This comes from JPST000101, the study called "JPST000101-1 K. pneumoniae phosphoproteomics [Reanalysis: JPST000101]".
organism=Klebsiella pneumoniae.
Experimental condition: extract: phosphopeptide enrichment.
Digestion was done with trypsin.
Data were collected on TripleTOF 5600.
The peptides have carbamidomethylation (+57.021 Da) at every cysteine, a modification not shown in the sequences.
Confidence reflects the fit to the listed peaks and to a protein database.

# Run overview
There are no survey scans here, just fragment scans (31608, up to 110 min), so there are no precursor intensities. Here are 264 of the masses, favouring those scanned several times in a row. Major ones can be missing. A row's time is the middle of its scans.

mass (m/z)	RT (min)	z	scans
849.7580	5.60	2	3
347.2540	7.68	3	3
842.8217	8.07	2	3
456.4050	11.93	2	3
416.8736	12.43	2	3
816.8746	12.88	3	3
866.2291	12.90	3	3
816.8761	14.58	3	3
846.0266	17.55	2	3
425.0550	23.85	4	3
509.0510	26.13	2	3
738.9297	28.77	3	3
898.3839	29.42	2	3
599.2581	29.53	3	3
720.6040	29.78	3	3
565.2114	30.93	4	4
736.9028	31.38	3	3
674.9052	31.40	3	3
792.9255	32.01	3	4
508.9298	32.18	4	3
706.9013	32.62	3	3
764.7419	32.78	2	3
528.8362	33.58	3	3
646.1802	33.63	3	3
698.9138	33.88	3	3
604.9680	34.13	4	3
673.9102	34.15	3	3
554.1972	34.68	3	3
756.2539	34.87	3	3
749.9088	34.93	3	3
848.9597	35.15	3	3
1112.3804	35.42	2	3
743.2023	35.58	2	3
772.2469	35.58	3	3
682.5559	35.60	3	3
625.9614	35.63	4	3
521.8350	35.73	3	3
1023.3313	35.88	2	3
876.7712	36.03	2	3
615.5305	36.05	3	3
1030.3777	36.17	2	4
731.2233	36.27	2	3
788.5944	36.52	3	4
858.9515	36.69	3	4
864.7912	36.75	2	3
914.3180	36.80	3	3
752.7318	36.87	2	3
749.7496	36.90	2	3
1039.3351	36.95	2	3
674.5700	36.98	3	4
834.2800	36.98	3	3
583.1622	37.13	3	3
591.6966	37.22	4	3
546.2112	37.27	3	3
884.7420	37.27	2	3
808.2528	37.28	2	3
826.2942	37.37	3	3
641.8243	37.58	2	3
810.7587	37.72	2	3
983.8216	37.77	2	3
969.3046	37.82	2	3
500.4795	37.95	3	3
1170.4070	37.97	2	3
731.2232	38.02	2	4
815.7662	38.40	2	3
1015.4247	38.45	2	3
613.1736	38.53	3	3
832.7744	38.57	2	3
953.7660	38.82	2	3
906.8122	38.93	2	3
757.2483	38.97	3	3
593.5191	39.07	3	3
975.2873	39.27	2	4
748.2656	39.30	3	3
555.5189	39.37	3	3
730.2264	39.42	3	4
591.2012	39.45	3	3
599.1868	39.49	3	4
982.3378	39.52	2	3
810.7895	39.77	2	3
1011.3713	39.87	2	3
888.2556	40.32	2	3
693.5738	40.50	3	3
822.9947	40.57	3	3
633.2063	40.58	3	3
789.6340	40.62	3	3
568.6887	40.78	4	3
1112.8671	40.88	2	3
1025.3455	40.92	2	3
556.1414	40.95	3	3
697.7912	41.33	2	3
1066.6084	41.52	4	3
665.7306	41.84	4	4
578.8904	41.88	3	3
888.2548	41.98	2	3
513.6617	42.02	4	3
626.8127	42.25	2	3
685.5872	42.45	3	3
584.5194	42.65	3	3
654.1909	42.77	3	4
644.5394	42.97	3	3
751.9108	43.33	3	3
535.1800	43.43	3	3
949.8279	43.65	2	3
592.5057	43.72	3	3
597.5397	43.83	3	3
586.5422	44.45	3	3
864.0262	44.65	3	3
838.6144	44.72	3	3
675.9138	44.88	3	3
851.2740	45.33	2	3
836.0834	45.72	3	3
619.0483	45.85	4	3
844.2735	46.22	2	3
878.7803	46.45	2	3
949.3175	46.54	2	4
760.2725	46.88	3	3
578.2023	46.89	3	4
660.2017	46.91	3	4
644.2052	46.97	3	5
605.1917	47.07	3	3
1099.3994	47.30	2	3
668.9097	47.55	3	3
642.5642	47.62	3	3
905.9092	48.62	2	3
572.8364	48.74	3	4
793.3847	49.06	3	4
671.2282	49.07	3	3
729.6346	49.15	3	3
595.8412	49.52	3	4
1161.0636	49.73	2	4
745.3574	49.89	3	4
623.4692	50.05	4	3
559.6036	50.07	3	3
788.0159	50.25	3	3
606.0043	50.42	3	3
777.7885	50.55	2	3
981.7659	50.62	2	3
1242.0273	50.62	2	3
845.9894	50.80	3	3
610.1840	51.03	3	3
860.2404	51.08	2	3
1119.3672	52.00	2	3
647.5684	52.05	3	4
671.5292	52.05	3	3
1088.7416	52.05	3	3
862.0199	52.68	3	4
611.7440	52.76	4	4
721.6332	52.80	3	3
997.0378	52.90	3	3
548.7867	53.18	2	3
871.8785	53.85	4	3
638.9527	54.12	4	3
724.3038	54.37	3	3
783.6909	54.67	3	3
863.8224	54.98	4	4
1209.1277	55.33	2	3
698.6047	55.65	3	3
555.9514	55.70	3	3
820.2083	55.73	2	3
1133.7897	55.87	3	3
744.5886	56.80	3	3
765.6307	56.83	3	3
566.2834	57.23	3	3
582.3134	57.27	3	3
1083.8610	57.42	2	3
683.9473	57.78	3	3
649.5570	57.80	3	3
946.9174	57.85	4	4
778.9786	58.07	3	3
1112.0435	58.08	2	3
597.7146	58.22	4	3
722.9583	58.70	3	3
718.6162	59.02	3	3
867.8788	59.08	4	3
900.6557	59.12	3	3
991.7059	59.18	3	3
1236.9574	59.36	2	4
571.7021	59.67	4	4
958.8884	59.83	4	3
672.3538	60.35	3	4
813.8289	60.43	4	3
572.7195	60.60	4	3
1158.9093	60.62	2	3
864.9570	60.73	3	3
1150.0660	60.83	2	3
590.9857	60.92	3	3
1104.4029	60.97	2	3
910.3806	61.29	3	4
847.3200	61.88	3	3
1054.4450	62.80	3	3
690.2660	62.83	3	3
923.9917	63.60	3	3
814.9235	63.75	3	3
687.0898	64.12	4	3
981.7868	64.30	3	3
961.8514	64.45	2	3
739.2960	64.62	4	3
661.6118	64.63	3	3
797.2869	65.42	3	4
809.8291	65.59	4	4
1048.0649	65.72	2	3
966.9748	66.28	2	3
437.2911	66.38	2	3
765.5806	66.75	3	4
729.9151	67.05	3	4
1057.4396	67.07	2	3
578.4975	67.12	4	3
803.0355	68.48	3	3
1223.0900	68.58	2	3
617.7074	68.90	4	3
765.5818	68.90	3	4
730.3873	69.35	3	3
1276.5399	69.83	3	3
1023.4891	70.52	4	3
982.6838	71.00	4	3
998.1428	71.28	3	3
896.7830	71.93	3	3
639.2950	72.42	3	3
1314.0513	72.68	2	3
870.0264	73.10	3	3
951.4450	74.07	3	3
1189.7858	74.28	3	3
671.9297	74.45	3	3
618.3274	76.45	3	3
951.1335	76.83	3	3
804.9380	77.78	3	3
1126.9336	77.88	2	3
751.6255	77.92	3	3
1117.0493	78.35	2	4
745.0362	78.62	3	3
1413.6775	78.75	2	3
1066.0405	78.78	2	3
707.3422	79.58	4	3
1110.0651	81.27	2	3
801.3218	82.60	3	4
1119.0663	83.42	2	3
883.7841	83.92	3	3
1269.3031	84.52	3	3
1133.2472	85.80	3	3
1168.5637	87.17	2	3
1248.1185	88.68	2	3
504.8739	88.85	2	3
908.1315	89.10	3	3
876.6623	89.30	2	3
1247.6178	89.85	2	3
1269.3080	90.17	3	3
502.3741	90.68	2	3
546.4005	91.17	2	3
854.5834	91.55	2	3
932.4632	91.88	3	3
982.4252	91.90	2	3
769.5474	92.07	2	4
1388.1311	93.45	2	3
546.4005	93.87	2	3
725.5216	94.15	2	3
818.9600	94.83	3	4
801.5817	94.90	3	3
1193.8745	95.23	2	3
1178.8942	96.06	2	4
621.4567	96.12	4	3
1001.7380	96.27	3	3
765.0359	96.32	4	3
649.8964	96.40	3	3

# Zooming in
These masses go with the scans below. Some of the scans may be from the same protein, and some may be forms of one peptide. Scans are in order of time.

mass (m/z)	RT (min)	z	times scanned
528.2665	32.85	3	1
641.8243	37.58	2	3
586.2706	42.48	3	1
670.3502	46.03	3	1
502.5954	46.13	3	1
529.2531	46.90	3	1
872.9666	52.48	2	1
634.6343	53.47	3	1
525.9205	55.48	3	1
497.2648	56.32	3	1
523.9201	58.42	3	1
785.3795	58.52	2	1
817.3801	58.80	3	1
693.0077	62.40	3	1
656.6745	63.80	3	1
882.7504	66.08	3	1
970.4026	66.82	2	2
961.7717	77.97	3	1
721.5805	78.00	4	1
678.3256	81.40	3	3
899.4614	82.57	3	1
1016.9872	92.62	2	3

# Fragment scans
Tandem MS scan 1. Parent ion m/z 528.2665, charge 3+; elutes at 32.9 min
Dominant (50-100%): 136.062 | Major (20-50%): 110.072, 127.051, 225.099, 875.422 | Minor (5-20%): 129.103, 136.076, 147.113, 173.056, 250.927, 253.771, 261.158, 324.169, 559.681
Peptide candidates:
- GDVVSHIASDNVQGGK - very likely
Source protein: Ribose import binding protein RbsB (rbsB, A0AAW9V2H1)
Ions assigned: 110.072 -> immonium H; 129.103 -> y1-H2O; 147.113 -> y1; 173.056 -> b2; 261.158 -> y3; 324.169 -> internal VSH; 875.422 -> y9

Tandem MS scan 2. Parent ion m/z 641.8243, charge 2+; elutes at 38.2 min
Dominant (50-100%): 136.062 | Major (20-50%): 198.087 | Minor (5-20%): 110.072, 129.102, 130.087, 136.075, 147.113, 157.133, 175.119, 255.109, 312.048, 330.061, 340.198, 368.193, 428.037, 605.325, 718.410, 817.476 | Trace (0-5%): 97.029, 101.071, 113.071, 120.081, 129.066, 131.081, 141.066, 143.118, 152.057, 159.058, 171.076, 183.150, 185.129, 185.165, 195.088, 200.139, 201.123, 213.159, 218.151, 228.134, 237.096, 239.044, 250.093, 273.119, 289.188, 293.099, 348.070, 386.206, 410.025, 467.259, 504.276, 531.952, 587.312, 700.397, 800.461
Peptide candidates:
- S[+79.9663]AGGIVLTGSAAAK - near certain
Source protein: Co-chaperonin GroES (groES, A6TH52)
Ions assigned: 129.102 -> y1-H2O; 130.087 -> y1-NH3; 141.066 -> b2-H3PO4; 147.113 -> y1; 198.087 -> b3-H3PO4; 200.139 -> y2-H2O; 201.123 -> y2-NH3; 218.151 -> y2; 228.134 -> internal GGI; 239.044 -> b2; 255.109 -> b4-H3PO4; 289.188 -> y3; 368.193 -> b5-H3PO4; 467.259 -> b6-H3PO4; 504.276 -> y6; 587.312 -> y7-H2O; 605.325 -> y7; 700.397 -> y8-H2O; 718.410 -> y8; 800.461 -> y9-NH3; 817.476 -> y9

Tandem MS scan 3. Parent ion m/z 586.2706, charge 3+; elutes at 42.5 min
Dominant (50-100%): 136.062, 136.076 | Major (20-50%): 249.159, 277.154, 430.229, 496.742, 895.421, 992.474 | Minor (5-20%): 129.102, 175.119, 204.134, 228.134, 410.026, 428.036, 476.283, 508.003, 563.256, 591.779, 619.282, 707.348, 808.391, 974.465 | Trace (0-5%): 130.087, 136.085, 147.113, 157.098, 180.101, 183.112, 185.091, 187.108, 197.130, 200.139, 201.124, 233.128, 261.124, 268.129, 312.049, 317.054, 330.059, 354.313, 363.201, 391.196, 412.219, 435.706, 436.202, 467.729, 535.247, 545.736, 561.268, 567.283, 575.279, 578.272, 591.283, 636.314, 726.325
Peptide candidates:
- GGIYLYPSTAS[+79.9663]HPEGK - very likely
- GGIYLYPST[+79.9663]ASHPEGK - long shot
Source protein: Fructose-1,6-bisphosphatase class 1 (fbp, A6THE3)
Ions assigned for the first candidate: 129.102 -> y1-H2O; 130.087 -> y1-NH3; 136.076 -> immonium Y; 147.113 -> y1; 157.098 -> internal PS-CO; 185.091 -> internal PS; 187.108 -> y2-NH3; 200.139 -> a3; 204.134 -> y2; 228.134 -> b3; 233.128 -> internal YP-CO; 249.159 -> internal IY-CO; 261.124 -> internal YP; 277.154 -> internal IY; 363.201 -> a4; 391.196 -> b4; 412.219 -> y4-H2O; 430.229 -> y4; 496.742 -> y10-H3PO4^2; 545.736 -> y10^2; 567.283 -> y5; 578.272 -> y11-H3PO4^2; 636.314 -> y6-H3PO4; 707.348 -> y7-H3PO4; 808.391 -> y8-H3PO4; 895.421 -> y9-H3PO4; 992.474 -> y10-H3PO4

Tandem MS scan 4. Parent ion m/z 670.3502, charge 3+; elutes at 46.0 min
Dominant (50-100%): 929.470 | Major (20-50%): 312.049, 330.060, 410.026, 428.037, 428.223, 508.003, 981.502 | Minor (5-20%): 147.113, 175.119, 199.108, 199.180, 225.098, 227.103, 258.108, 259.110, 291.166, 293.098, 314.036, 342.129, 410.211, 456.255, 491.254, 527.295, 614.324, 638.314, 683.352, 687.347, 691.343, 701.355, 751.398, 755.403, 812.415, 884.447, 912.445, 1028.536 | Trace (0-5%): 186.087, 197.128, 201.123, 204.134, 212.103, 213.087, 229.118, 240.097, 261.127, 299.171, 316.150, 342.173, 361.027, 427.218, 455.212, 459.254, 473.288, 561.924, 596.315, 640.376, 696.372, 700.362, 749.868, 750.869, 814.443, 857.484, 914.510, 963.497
Peptide candidates:
- RGIEGTSLDVPEDIVHSGK - near certain
Source protein: Nucleotide-binding protein KPN78578_03700 (KPN78578_03700, A6T5G0)
Ions assigned: 147.113 -> y1; 197.128 -> internal VP; 199.108 -> internal PE-CO; 201.123 -> internal SL; 204.134 -> y2; 225.098 -> internal HS; 227.103 -> internal PE; 229.118 -> internal LD; 291.166 -> y3; 316.150 -> internal SLD; 342.129 -> internal PED; 342.173 -> b7-H2O^2; 410.211 -> y4-H2O; 428.223 -> y4; 455.212 -> internal PEDI; 456.255 -> b4; 491.254 -> y9^2; 527.295 -> y5; 596.315 -> b6-H2O; 614.324 -> b6; 640.376 -> y6; 683.352 -> b7-H2O; 691.343 -> internal PEDIVH; 701.355 -> b7; 755.403 -> y7; 814.443 -> b8; 884.447 -> y8; 912.445 -> b9-NH3; 929.470 -> b9; 963.497 -> y9-H2O; 981.502 -> y9; 1028.536 -> b10

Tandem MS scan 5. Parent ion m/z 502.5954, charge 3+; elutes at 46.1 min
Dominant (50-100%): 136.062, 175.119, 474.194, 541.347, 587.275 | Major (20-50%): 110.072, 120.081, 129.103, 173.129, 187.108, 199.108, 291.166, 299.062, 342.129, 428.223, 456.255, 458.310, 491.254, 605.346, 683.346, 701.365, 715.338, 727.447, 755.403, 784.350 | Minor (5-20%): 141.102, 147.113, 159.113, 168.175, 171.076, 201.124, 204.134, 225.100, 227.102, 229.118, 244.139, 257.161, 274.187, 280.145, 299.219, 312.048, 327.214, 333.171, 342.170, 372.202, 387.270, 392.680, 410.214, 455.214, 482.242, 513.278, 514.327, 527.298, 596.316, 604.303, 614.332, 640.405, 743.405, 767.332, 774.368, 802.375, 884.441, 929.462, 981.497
Peptide candidates:
- SRDDLQSVM[+15.9949]ALVR - near certain
Source protein: Nucleotide-binding protein KPN78578_03700 (KPN78578_03700, A6T5G0)
Ions assigned: 175.119 -> y1; 244.139 -> b2; 257.161 -> y2-NH3; 274.187 -> y2; 387.270 -> y3; 392.680 -> b7-H2O^2; 458.310 -> y4; 474.194 -> b4; 541.347 -> y5-CH4SO; 587.275 -> b5; 605.346 -> y5; 701.365 -> y12-NH3^2; 715.338 -> b6; 727.447 -> y7-CH4SO; 784.350 -> b7-H2O; 802.375 -> b7
Looks chimeric with: RGIEGTSLDVPEDIVHSGK (4+, m/z 503.01): 147.113 -> y1; 204.134 -> y2; 291.166 -> y3; 327.214 -> b3; 428.223 -> y4; 456.255 -> b4; 513.278 -> b5; 755.403 -> y7; 981.497 -> y9

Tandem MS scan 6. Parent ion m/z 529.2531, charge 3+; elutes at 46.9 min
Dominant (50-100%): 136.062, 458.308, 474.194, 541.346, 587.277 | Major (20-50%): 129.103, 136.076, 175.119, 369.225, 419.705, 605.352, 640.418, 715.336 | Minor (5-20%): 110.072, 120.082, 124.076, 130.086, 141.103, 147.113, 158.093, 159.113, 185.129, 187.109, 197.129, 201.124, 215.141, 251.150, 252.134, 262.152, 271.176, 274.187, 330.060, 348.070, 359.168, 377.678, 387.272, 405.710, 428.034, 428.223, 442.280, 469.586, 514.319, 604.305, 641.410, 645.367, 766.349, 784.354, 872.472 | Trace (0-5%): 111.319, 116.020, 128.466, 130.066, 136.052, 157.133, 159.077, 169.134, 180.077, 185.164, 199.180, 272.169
Against scan 5, this peptide measures about 79.97 Da heavier. Recurring here: that scan's b4, b5, b6, y1, y2, y3, y4 and y5.
Peptide candidates:
- SRDDLQS[+79.9663]VM[+15.9949]ALVR - near certain
Source protein: Nucleotide-binding protein KPN78578_03700 (KPN78578_03700, A6T5G0)
Ions assigned: 158.093 -> y1-NH3; 175.119 -> y1; 274.187 -> y2; 359.168 -> b3; 387.272 -> y3; 458.308 -> y4; 474.194 -> b4; 541.346 -> y5-CH4SO; 587.277 -> b5; 605.352 -> y5; 640.418 -> y6-CH4SO; 715.336 -> b6; 784.354 -> b7-H3PO4

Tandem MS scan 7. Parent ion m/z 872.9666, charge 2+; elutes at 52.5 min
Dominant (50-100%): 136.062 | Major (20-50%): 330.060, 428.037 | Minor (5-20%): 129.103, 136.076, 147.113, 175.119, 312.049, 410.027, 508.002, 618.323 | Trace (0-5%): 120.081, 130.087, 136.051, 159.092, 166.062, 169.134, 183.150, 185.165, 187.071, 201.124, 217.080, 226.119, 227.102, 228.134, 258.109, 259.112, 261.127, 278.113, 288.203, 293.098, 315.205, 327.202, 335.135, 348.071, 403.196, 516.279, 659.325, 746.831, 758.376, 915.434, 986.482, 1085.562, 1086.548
Peptide candidates:
- LGYNLVVLDSQNNPAK - very likely
Source protein: Ribose import binding protein RbsB (rbsB, A0AAW9V2H1)
Ions assigned: 129.103 -> y1-H2O; 130.087 -> y1-NH3; 136.076 -> immonium Y; 147.113 -> y1; 201.124 -> y2-NH3; 315.205 -> y3; 758.376 -> y7; 986.482 -> y9; 1085.562 -> y10

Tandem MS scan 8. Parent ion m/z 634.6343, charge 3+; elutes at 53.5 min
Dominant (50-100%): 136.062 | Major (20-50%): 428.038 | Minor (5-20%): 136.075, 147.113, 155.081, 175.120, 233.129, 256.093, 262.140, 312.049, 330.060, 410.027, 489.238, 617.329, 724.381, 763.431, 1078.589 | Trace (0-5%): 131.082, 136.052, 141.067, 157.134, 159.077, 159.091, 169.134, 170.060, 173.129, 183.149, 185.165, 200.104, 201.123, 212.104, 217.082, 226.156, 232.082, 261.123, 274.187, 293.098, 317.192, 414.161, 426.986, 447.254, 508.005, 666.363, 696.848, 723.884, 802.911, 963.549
Peptide candidates:
- AGAGTDS[+79.9663]AIDSLKPYLDK - very likely
Source protein: 6-phosphogluconate dehydrogenase, decarboxylating (gnd, P41576)
Ions assigned: 136.075 -> immonium Y; 147.113 -> y1; 200.104 -> b3; 262.140 -> y2; 489.238 -> internal PYLD; 617.329 -> y5-H2O; 666.363 -> y12-H3PO4^2; 723.884 -> y13-H3PO4^2; 763.431 -> y6; 802.911 -> y15-H3PO4^2; 963.549 -> y8; 1078.589 -> y9

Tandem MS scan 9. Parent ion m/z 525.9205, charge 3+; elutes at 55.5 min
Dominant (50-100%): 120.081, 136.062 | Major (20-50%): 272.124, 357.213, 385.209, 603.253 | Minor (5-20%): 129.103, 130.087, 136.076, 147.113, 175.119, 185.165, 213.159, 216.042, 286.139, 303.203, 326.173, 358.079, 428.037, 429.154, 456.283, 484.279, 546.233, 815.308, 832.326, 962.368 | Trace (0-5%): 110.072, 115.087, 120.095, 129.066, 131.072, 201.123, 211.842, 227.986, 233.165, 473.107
Peptide candidates:
- VGDIVIFNDGY[+79.9663]GVK - near certain
Source protein: Co-chaperonin GroES (groES, A6TH52)
Ions assigned: 120.081 -> immonium F; 129.103 -> a2; 130.087 -> y1-NH3; 136.076 -> immonium Y; 147.113 -> y1; 185.165 -> internal IV-CO; 213.159 -> internal IV; 216.042 -> immonium Y(ph); 272.124 -> b3; 286.139 -> internal GDI; 303.203 -> y3; 357.213 -> a4; 358.079 -> internal GY[+79.9663]G; 385.209 -> b4; 456.283 -> a5; 473.107 -> internal DGY[+79.9663]G; 484.279 -> b5; 546.233 -> y4; 603.253 -> y5; 832.326 -> y7; 962.368 -> y8-NH3

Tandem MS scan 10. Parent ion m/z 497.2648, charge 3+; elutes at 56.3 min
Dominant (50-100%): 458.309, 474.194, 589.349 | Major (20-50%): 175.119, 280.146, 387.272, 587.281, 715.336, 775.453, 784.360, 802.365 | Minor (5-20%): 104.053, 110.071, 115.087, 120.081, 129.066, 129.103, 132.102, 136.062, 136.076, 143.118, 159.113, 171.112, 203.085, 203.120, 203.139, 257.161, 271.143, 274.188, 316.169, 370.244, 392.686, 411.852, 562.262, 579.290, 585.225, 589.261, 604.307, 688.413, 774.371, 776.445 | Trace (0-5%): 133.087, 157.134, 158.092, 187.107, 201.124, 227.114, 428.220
Compared with scan 5, this peptide measures about 15.99 Da lighter. Shared peaks include scan 5's b4, b5, b6, b7, y1, y2, y3 and y4. Shifted by that mass: that scan's y5 to 589.349.
Peptide candidates:
- SRDDLQSVMALVR - near certain
Source protein: Nucleotide-binding protein KPN78578_03700 (KPN78578_03700, A6T5G0)
Ions assigned: 104.053 -> immonium M; 158.092 -> y1-NH3; 159.113 -> internal SV-CO; 175.119 -> y1; 187.107 -> internal SV; 203.085 -> internal MA; 227.114 -> b2-NH3; 257.161 -> y2-NH3; 274.188 -> y2; 316.169 -> internal MAL; 370.244 -> y3-NH3; 387.272 -> y3; 392.686 -> b7-H2O^2; 458.309 -> y4; 474.194 -> b4; 587.281 -> b5; 589.349 -> y5; 688.413 -> y6; 715.336 -> b6; 774.371 -> a7; 775.453 -> y7; 784.360 -> b7-H2O; 802.365 -> b7

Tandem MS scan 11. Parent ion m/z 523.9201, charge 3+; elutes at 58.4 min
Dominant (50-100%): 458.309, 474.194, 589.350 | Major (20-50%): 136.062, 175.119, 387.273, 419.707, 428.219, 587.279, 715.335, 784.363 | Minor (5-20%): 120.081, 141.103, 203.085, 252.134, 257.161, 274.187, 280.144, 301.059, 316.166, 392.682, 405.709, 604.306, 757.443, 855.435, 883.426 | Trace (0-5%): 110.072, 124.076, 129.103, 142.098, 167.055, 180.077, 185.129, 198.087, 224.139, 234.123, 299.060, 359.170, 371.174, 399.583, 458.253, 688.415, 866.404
Against scan 6, the neutral mass is about 16.00 Da lighter. Recurring here: scan 6's b3, b4, b5, b6, y1, y2, y3 and y4. Shifted by that mass: that scan's y5 to 589.350.
Peptide candidates:
- SRDDLQS[+79.9663]VMALVR - near certain
Source protein: Nucleotide-binding protein KPN78578_03700 (KPN78578_03700, A6T5G0)
Ions assigned: 175.119 -> y1; 185.129 -> internal AL; 203.085 -> internal MA; 257.161 -> y2-NH3; 274.187 -> y2; 359.170 -> b3; 387.273 -> y3; 392.682 -> b7-H3PO4^2; 458.309 -> y4; 474.194 -> b4; 587.279 -> b5; 589.350 -> y5; 688.415 -> y6; 715.335 -> b6; 757.443 -> y7-H3PO4; 784.363 -> b7-H3PO4; 883.426 -> b8-H3PO4

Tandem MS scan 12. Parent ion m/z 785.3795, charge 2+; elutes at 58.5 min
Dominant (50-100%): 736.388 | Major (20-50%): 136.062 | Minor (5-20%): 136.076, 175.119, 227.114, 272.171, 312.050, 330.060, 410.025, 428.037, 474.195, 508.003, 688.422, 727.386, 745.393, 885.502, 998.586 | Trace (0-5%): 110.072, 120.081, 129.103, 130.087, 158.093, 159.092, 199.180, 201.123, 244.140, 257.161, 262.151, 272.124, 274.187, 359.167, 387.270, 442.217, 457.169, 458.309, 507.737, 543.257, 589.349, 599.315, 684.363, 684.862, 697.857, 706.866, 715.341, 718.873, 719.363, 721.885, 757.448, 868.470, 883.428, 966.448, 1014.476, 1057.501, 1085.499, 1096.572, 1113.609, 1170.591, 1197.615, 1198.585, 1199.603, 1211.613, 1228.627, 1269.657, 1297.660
Same neutral mass as scan 11, at another charge and at about the same time. The peaks in common include scan 11's b4, b6, y1, y2, y3, y4, y5 and y6.
Peptide candidates:
- SRDDLQS[+79.9663]VMALVR - near certain
Source protein: Nucleotide-binding protein KPN78578_03700 (KPN78578_03700, A6T5G0)
Ions assigned: 158.093 -> y1-NH3; 175.119 -> y1; 227.114 -> b2-NH3; 244.140 -> b2; 257.161 -> y2-NH3; 274.187 -> y2; 359.167 -> b3; 387.270 -> y3; 442.217 -> b8-H3PO4^2; 457.169 -> b4-NH3; 458.309 -> y4; 474.195 -> b4; 507.737 -> b9-H3PO4^2; 543.257 -> b10-H3PO4^2; 589.349 -> y5; 688.422 -> y6; 715.341 -> b6; 736.388 -> prec-H3PO4^2; 757.448 -> y7-H3PO4; 883.428 -> b8-H3PO4; 885.502 -> y8-H3PO4; 966.448 -> y8-NH3; 998.586 -> y9-H3PO4; 1014.476 -> b9-H3PO4; 1085.499 -> b10-H3PO4; 1096.572 -> y9; 1113.609 -> y10-H3PO4; 1198.585 -> b11-H3PO4; 1228.627 -> y11-H3PO4; 1297.660 -> b12-H3PO4

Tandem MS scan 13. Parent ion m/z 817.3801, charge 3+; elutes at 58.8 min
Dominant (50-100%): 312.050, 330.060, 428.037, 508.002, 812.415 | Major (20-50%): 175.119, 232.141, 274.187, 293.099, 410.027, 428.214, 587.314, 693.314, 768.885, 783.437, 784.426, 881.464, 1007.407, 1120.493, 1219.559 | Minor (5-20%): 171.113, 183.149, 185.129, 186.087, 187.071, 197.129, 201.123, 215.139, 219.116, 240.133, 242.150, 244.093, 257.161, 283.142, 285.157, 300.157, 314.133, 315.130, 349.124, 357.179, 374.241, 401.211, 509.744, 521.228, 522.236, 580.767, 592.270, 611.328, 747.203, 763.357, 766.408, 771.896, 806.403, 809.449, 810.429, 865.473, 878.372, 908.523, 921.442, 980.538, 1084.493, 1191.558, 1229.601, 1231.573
Peptide candidates:
- RYADEGADELVFYDITASSDGR - very likely
Source protein: Imidazole glycerol phosphate synthase subunit HisF (hisF, A6TBC8)
Ions assigned: 175.119 -> y1; 232.141 -> y2; 521.228 -> y5; 592.270 -> y6; 693.314 -> y7; 806.403 -> y8; 878.372 -> b8; 1007.407 -> b9; 1084.493 -> y10; 1120.493 -> b10; 1219.559 -> b11; 1231.573 -> y11
Looks chimeric with: IADQLIVGGGIANTFVAAQGHNVGK (3+, m/z 817.44): 185.129 -> b2; 300.157 -> b3; 428.214 -> b4; 611.328 -> y6; 810.429 -> y8; 881.464 -> y9

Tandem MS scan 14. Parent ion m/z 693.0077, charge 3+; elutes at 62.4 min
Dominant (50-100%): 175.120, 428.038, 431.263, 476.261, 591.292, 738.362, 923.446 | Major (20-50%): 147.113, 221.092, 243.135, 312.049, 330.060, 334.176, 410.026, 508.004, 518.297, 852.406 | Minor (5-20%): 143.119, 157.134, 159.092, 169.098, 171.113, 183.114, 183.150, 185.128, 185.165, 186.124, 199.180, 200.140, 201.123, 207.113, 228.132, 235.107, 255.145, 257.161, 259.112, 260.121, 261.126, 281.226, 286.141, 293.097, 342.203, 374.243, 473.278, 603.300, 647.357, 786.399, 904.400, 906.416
Peptide candidates:
- YGIIALGDSTYANFCGGGLK - near certain
Source protein: Flavodoxin (yqcA, A6TD63)
Ions assigned: 147.113 -> y1; 221.092 -> b2; 286.141 -> internal LGD; 334.176 -> b3; 374.243 -> y4; 431.263 -> y5; 518.297 -> b5; 591.292 -> y6; 738.362 -> y7; 852.406 -> y8; 906.416 -> y9-NH3; 923.446 -> y9

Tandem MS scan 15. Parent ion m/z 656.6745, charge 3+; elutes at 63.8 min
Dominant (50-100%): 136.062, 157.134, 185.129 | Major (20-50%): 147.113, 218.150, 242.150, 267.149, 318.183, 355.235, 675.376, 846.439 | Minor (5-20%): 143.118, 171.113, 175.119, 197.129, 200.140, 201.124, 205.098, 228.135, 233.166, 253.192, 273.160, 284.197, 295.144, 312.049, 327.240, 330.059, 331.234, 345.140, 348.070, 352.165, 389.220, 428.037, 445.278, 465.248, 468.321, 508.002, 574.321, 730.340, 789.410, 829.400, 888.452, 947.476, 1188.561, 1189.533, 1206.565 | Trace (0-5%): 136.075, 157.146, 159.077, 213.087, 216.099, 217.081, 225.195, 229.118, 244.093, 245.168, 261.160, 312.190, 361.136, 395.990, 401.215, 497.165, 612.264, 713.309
Peptide candidates:
- AIIGIFFGSDTGNTENIAK - near certain
Source protein: Flavodoxin (fldA, A0A330SNZ2)
Ions assigned: 143.118 -> internal IG-CO; 147.113 -> y1; 157.134 -> a2; 159.077 -> internal TG; 171.113 -> internal IG; 185.129 -> b2; 200.140 -> y2-H2O; 201.124 -> y2-NH3; 205.098 -> internal FG; 216.099 -> internal NT; 217.081 -> internal DT; 218.150 -> y2; 228.135 -> internal NI; 233.166 -> internal IF-CO; 244.093 -> internal EN; 261.160 -> internal IF; 267.149 -> internal FF-CO; 284.197 -> internal IIG; 295.144 -> internal FF; 318.183 -> internal GIF; 327.240 -> a4; 331.234 -> y3; 345.140 -> internal NTE; 352.165 -> internal FFG; 355.235 -> b4; 361.136 -> internal GSDT; 445.278 -> y4; 465.248 -> internal GIFF; 468.321 -> b5; 574.321 -> y5; 675.376 -> y6; 789.410 -> y7; 829.400 -> y8-NH3; 846.439 -> y8; 947.476 -> y9; 1188.561 -> y12-H2O; 1189.533 -> y12-NH3; 1206.565 -> y12

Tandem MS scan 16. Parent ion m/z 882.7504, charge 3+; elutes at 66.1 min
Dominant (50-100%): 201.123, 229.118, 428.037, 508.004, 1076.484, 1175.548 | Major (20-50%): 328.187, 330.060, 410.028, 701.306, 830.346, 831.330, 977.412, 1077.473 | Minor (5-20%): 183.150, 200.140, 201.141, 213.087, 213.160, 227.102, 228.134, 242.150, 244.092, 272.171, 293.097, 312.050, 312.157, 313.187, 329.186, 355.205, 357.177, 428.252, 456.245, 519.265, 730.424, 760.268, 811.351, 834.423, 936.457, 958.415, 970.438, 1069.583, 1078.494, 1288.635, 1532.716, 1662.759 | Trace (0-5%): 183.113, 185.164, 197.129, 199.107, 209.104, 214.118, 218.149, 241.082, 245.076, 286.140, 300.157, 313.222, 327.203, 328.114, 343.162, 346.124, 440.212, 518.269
Peptide candidates:
- DIVAGIASEEEDEIVVFEGCEHAK - near certain
Source protein: Fructose-1,6-bisphosphatase class 1 (fbp, A6THE3)
Ions assigned: 185.164 -> internal IV-CO; 200.140 -> y2-H2O; 201.123 -> a2; 209.104 -> internal HA; 213.160 -> internal IV; 218.149 -> y2; 228.134 -> internal VAG; 229.118 -> b2; 242.150 -> internal AGI; 245.076 -> internal ED; 313.187 -> internal AGIA; 328.114 -> internal SEE-H2O; 328.187 -> b3; 346.124 -> internal SEE; 355.205 -> y3; 428.252 -> a5; 456.245 -> b5; 701.306 -> y6; 830.346 -> y7; 977.412 -> y8; 1076.484 -> y9; 1175.548 -> y10; 1288.635 -> y11; 1532.716 -> y13

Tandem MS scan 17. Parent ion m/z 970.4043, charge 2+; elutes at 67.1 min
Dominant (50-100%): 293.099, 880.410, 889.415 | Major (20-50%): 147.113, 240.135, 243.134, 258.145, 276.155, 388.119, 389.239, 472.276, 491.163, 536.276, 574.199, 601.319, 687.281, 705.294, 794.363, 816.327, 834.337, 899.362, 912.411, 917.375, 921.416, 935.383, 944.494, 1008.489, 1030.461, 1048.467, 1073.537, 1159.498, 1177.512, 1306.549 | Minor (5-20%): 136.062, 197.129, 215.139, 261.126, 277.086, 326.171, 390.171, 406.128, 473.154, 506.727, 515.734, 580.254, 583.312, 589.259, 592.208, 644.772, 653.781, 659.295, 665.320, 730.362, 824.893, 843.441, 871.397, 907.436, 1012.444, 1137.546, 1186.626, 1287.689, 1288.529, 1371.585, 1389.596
Peptide candidates: no reliable match

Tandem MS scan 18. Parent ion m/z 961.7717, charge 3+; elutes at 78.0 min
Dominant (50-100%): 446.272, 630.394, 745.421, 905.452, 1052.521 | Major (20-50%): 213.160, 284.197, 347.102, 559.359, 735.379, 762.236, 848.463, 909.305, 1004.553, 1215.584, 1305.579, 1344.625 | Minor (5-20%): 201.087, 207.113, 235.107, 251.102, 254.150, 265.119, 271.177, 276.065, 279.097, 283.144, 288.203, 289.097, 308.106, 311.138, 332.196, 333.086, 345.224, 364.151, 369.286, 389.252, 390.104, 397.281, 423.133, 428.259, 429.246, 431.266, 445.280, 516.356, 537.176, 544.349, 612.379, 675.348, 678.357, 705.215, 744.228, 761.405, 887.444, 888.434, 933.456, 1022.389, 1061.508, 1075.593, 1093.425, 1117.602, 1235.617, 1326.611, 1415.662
Peptide candidates:
- LVALFGCGDQEDYAEYFCDALGTIR - near certain
Source protein: Flavodoxin (fldA, A0A330SNZ2)
Ions assigned: 201.087 -> internal AE; 207.113 -> internal YA-CO; 213.160 -> b2; 235.107 -> internal YA; 251.102 -> internal DY-CO; 271.177 -> y2-NH3; 276.065 -> internal CD; 279.097 -> internal DY; 283.144 -> internal YF-CO; 284.197 -> b3; 288.203 -> y2; 308.106 -> internal FC; 311.138 -> internal YF; 332.196 -> internal ALF; 333.086 -> internal CGD; 347.102 -> internal CDA; 364.151 -> internal YAE; 369.286 -> a4; 389.252 -> y3; 397.281 -> b4; 423.133 -> internal FCD; 428.259 -> y4-H2O; 429.246 -> y4-NH3; 431.266 -> internal VALF; 446.272 -> y4; 516.356 -> a5; 544.349 -> b5; 559.359 -> y5; 612.379 -> y6-H2O; 630.394 -> y6; 745.421 -> y7; 761.405 -> b7; 887.444 -> y8-H2O; 905.452 -> y8; 933.456 -> b9; 1052.521 -> y9; 1061.508 -> b10; 1215.584 -> y10; 1305.579 -> b12; 1326.611 -> y11-H2O; 1344.625 -> y11; 1415.662 -> y12
Looks chimeric with: APALLAGHSLGEYSALVCAGVIGFADAVR (3+, m/z 962.50): 345.224 -> y3; 678.357 -> y6; 735.379 -> y7; 848.463 -> y8; 1004.553 -> y10; 1075.593 -> y11; 1117.602 -> b12; 1235.617 -> y12

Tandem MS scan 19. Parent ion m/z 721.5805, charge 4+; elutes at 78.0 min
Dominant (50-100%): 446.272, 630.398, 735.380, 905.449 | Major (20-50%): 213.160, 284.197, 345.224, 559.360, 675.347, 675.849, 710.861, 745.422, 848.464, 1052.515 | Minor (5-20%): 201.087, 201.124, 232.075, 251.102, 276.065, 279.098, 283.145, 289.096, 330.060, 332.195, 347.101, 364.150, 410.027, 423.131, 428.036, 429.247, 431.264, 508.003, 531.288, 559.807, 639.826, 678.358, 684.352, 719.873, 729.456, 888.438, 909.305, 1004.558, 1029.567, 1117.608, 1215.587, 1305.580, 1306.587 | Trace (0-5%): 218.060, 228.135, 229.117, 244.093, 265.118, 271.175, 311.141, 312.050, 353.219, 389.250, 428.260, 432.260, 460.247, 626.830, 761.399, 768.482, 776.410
Same neutral mass as scan 18, at another charge and at about the same time. Shared peaks include that scan's y3, y4, y5, y6, y7, y8, y9 and y10.
Peptide candidates:
- LVALFGCGDQEDYAEYFCDALGTIR - near certain
Source protein: Flavodoxin (fldA, A0A330SNZ2)
Ions assigned: 201.087 -> internal AE; 213.160 -> b2; 218.060 -> internal GC; 244.093 -> internal DQ; 251.102 -> internal DY-CO; 271.175 -> y2-NH3; 276.065 -> internal CD; 279.098 -> internal DY; 283.145 -> internal YF-CO; 284.197 -> b3; 311.141 -> internal YF; 332.195 -> internal ALF; 347.101 -> internal CDA; 364.150 -> internal YAE; 389.250 -> y3; 423.131 -> internal FCD; 428.260 -> y4-H2O; 429.247 -> y4-NH3; 431.264 -> internal VALF; 446.272 -> y4; 559.360 -> y5; 630.398 -> y6; 745.422 -> y7; 761.399 -> b7; 888.438 -> y8-NH3; 905.449 -> y8; 1052.515 -> y9; 1215.587 -> y10; 1305.580 -> b12; 1306.587 -> b12 13C
Looks chimeric with: APALLAGHSLGEYSALVCAGVIGFADAVR (4+, m/z 722.13): 345.224 -> y3; 353.219 -> b4; 531.288 -> y5; 678.358 -> y6; 735.380 -> y7; 848.464 -> y8; 1004.558 -> y10; 1117.608 -> b12

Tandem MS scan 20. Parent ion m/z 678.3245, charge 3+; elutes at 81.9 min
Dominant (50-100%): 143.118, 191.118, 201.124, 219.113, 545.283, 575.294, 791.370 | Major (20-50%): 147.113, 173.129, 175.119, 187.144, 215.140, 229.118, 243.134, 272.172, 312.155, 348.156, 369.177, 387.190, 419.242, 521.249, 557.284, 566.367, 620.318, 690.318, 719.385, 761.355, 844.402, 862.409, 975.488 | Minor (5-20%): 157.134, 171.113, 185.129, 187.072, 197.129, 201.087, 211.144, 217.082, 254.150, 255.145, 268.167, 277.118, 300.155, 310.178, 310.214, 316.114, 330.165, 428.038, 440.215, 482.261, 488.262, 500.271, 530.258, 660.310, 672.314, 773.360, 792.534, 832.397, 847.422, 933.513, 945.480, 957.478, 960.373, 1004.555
Peptide candidates:
- AFEISLEGIIATDSS[+79.9663]FPR - very likely
- AFEISLEGIIATDS[+79.9663]SFPR - long shot
Source protein: Uncharacterized protein (A4GZH8)
Ions assigned for the first candidate: 175.119 -> y1; 191.118 -> a2; 219.113 -> b2; 255.145 -> y2-NH3; 272.172 -> y2; 300.155 -> internal LEG; 312.155 -> internal EIS-H2O; 330.165 -> internal EIS; 348.156 -> b3; 387.190 -> internal SLEG; 419.242 -> y3; 488.262 -> y4-H3PO4; 530.258 -> b5-H2O; 575.294 -> y5-H3PO4; 690.318 -> y6-H3PO4; 791.370 -> y7-H3PO4; 847.422 -> b8; 862.409 -> y8-H3PO4; 975.488 -> y9-H3PO4
Looks chimeric with: AGKPLVIIAEDVEGEALATLVVNTMR (4+, m/z 678.13): 521.249 -> y4; 566.367 -> b6; 620.318 -> y5; 719.385 -> y6; 792.534 -> b8; 1004.555 -> y9

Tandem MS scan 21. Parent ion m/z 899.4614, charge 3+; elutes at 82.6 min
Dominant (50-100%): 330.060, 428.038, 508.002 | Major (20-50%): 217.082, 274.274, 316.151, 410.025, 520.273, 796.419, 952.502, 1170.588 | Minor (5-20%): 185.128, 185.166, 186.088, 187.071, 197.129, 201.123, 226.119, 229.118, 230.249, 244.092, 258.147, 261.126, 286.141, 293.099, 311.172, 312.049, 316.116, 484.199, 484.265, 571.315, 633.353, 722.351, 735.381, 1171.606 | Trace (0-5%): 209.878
Peptide candidates:
- SEVVEGVIVEEGSVISMGVYLGQSTK - very likely
Source protein: 2,3,4,5-tetrahydropyridine-2,6-dicarboxylate N-succinyltransferase (dapD, A6T4W8)
Ions assigned: 217.082 -> b2; 286.141 -> internal VEG; 316.116 -> internal EEG; 316.151 -> b3; 520.273 -> y5; 633.353 -> y6; 735.381 -> y14^2; 796.419 -> y7; 952.502 -> y9; 1170.588 -> b11

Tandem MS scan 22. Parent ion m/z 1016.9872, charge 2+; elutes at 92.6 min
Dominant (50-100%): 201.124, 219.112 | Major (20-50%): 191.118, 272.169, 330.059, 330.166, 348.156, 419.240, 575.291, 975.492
The same neutral mass as scan 20, at another charge, but 11 min later. Shared peaks include that scan's b2, b3, y2 and y3.
Peptide candidates:
- AFEISLEGIIATDSS[+79.9663]FPR - toss-up
- AFEISLEGIIATDS[+79.9663]SFPR - long shot
Source protein: Uncharacterized protein (A4GZH8)
Ions assigned for the first candidate: 191.118 -> a2; 201.124 -> internal IS; 219.112 -> b2; 272.169 -> y2; 330.166 -> internal EIS; 348.156 -> b3; 419.240 -> y3; 575.291 -> y5-H3PO4; 975.492 -> y9-H3PO4

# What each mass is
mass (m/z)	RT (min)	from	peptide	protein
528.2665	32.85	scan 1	GDVVSHIASDNVQGGK	rbsB
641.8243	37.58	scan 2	S[+79.9663]AGGIVLTGSAAAK	groES
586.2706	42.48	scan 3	GGIYLYPSTAS[+79.9663]HPEGK (site uncertain)	fbp
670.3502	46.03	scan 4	RGIEGTSLDVPEDIVHSGK	KPN78578_03700
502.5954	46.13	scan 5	SRDDLQSVM[+15.9949]ALVR	KPN78578_03700
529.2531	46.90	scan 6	SRDDLQS[+79.9663]VM[+15.9949]ALVR	KPN78578_03700
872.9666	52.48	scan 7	LGYNLVVLDSQNNPAK	rbsB
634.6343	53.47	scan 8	AGAGTDS[+79.9663]AIDSLKPYLDK	gnd
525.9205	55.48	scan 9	VGDIVIFNDGY[+79.9663]GVK	groES
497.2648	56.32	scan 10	SRDDLQSVMALVR	KPN78578_03700
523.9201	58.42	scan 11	SRDDLQS[+79.9663]VMALVR	KPN78578_03700
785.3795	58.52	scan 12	SRDDLQS[+79.9663]VMALVR	KPN78578_03700
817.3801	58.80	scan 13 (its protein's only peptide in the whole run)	RYADEGADELVFYDITASSDGR	hisF (rests on one peptide)
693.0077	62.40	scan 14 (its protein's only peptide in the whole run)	YGIIALGDSTYANFCGGGLK	yqcA (rests on one peptide)
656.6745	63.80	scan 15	AIIGIFFGSDTGNTENIAK	fldA
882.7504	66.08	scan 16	DIVAGIASEEEDEIVVFEGCEHAK	fbp
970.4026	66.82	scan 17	unknown	-
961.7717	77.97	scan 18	LVALFGCGDQEDYAEYFCDALGTIR	fldA
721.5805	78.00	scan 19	LVALFGCGDQEDYAEYFCDALGTIR	fldA
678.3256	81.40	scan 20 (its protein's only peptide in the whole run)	AFEISLEGIIATDSS[+79.9663]FPR (site uncertain)	Uncharacterized protein (A4GZH8) (rests on one peptide)
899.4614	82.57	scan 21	SEVVEGVIVEEGSVISMGVYLGQSTK	dapD
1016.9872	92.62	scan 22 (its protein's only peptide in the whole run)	AFEISLEGIIATDSS[+79.9663]FPR (site uncertain)	Uncharacterized protein (A4GZH8) (rests on one peptide)

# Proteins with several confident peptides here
- Scans 1 and 7: 2 peptides of Ribose import binding protein RbsB (rbsB, A0AAW9V2H1). These scans cover residues 55-70 and 120-135 of its 296 residues.
- Scans 2 and 9: 2 peptides of Co-chaperonin GroES (groES, A6TH52). These scans cover residues 21-34 and 61-74 of its 97 residues.
- Scans 3 and 16: 2 peptides of Fructose-1,6-bisphosphatase class 1 (fbp, A6THE3). These scans cover residues 81-104 and 254-269 of its 332 residues.
- Scans 4, 5, 6, 10, 11 and 12: 2 peptides of Nucleotide-binding protein KPN78578_03700 (KPN78578_03700, A6T5G0). These scans cover residues 72-90 and 136-148 of its 163 residues.
- Scans 15, 18 and 19: 2 peptides of Flavodoxin (fldA, A0A330SNZ2). These scans cover residues 2-20 and 82-106 of its 176 residues.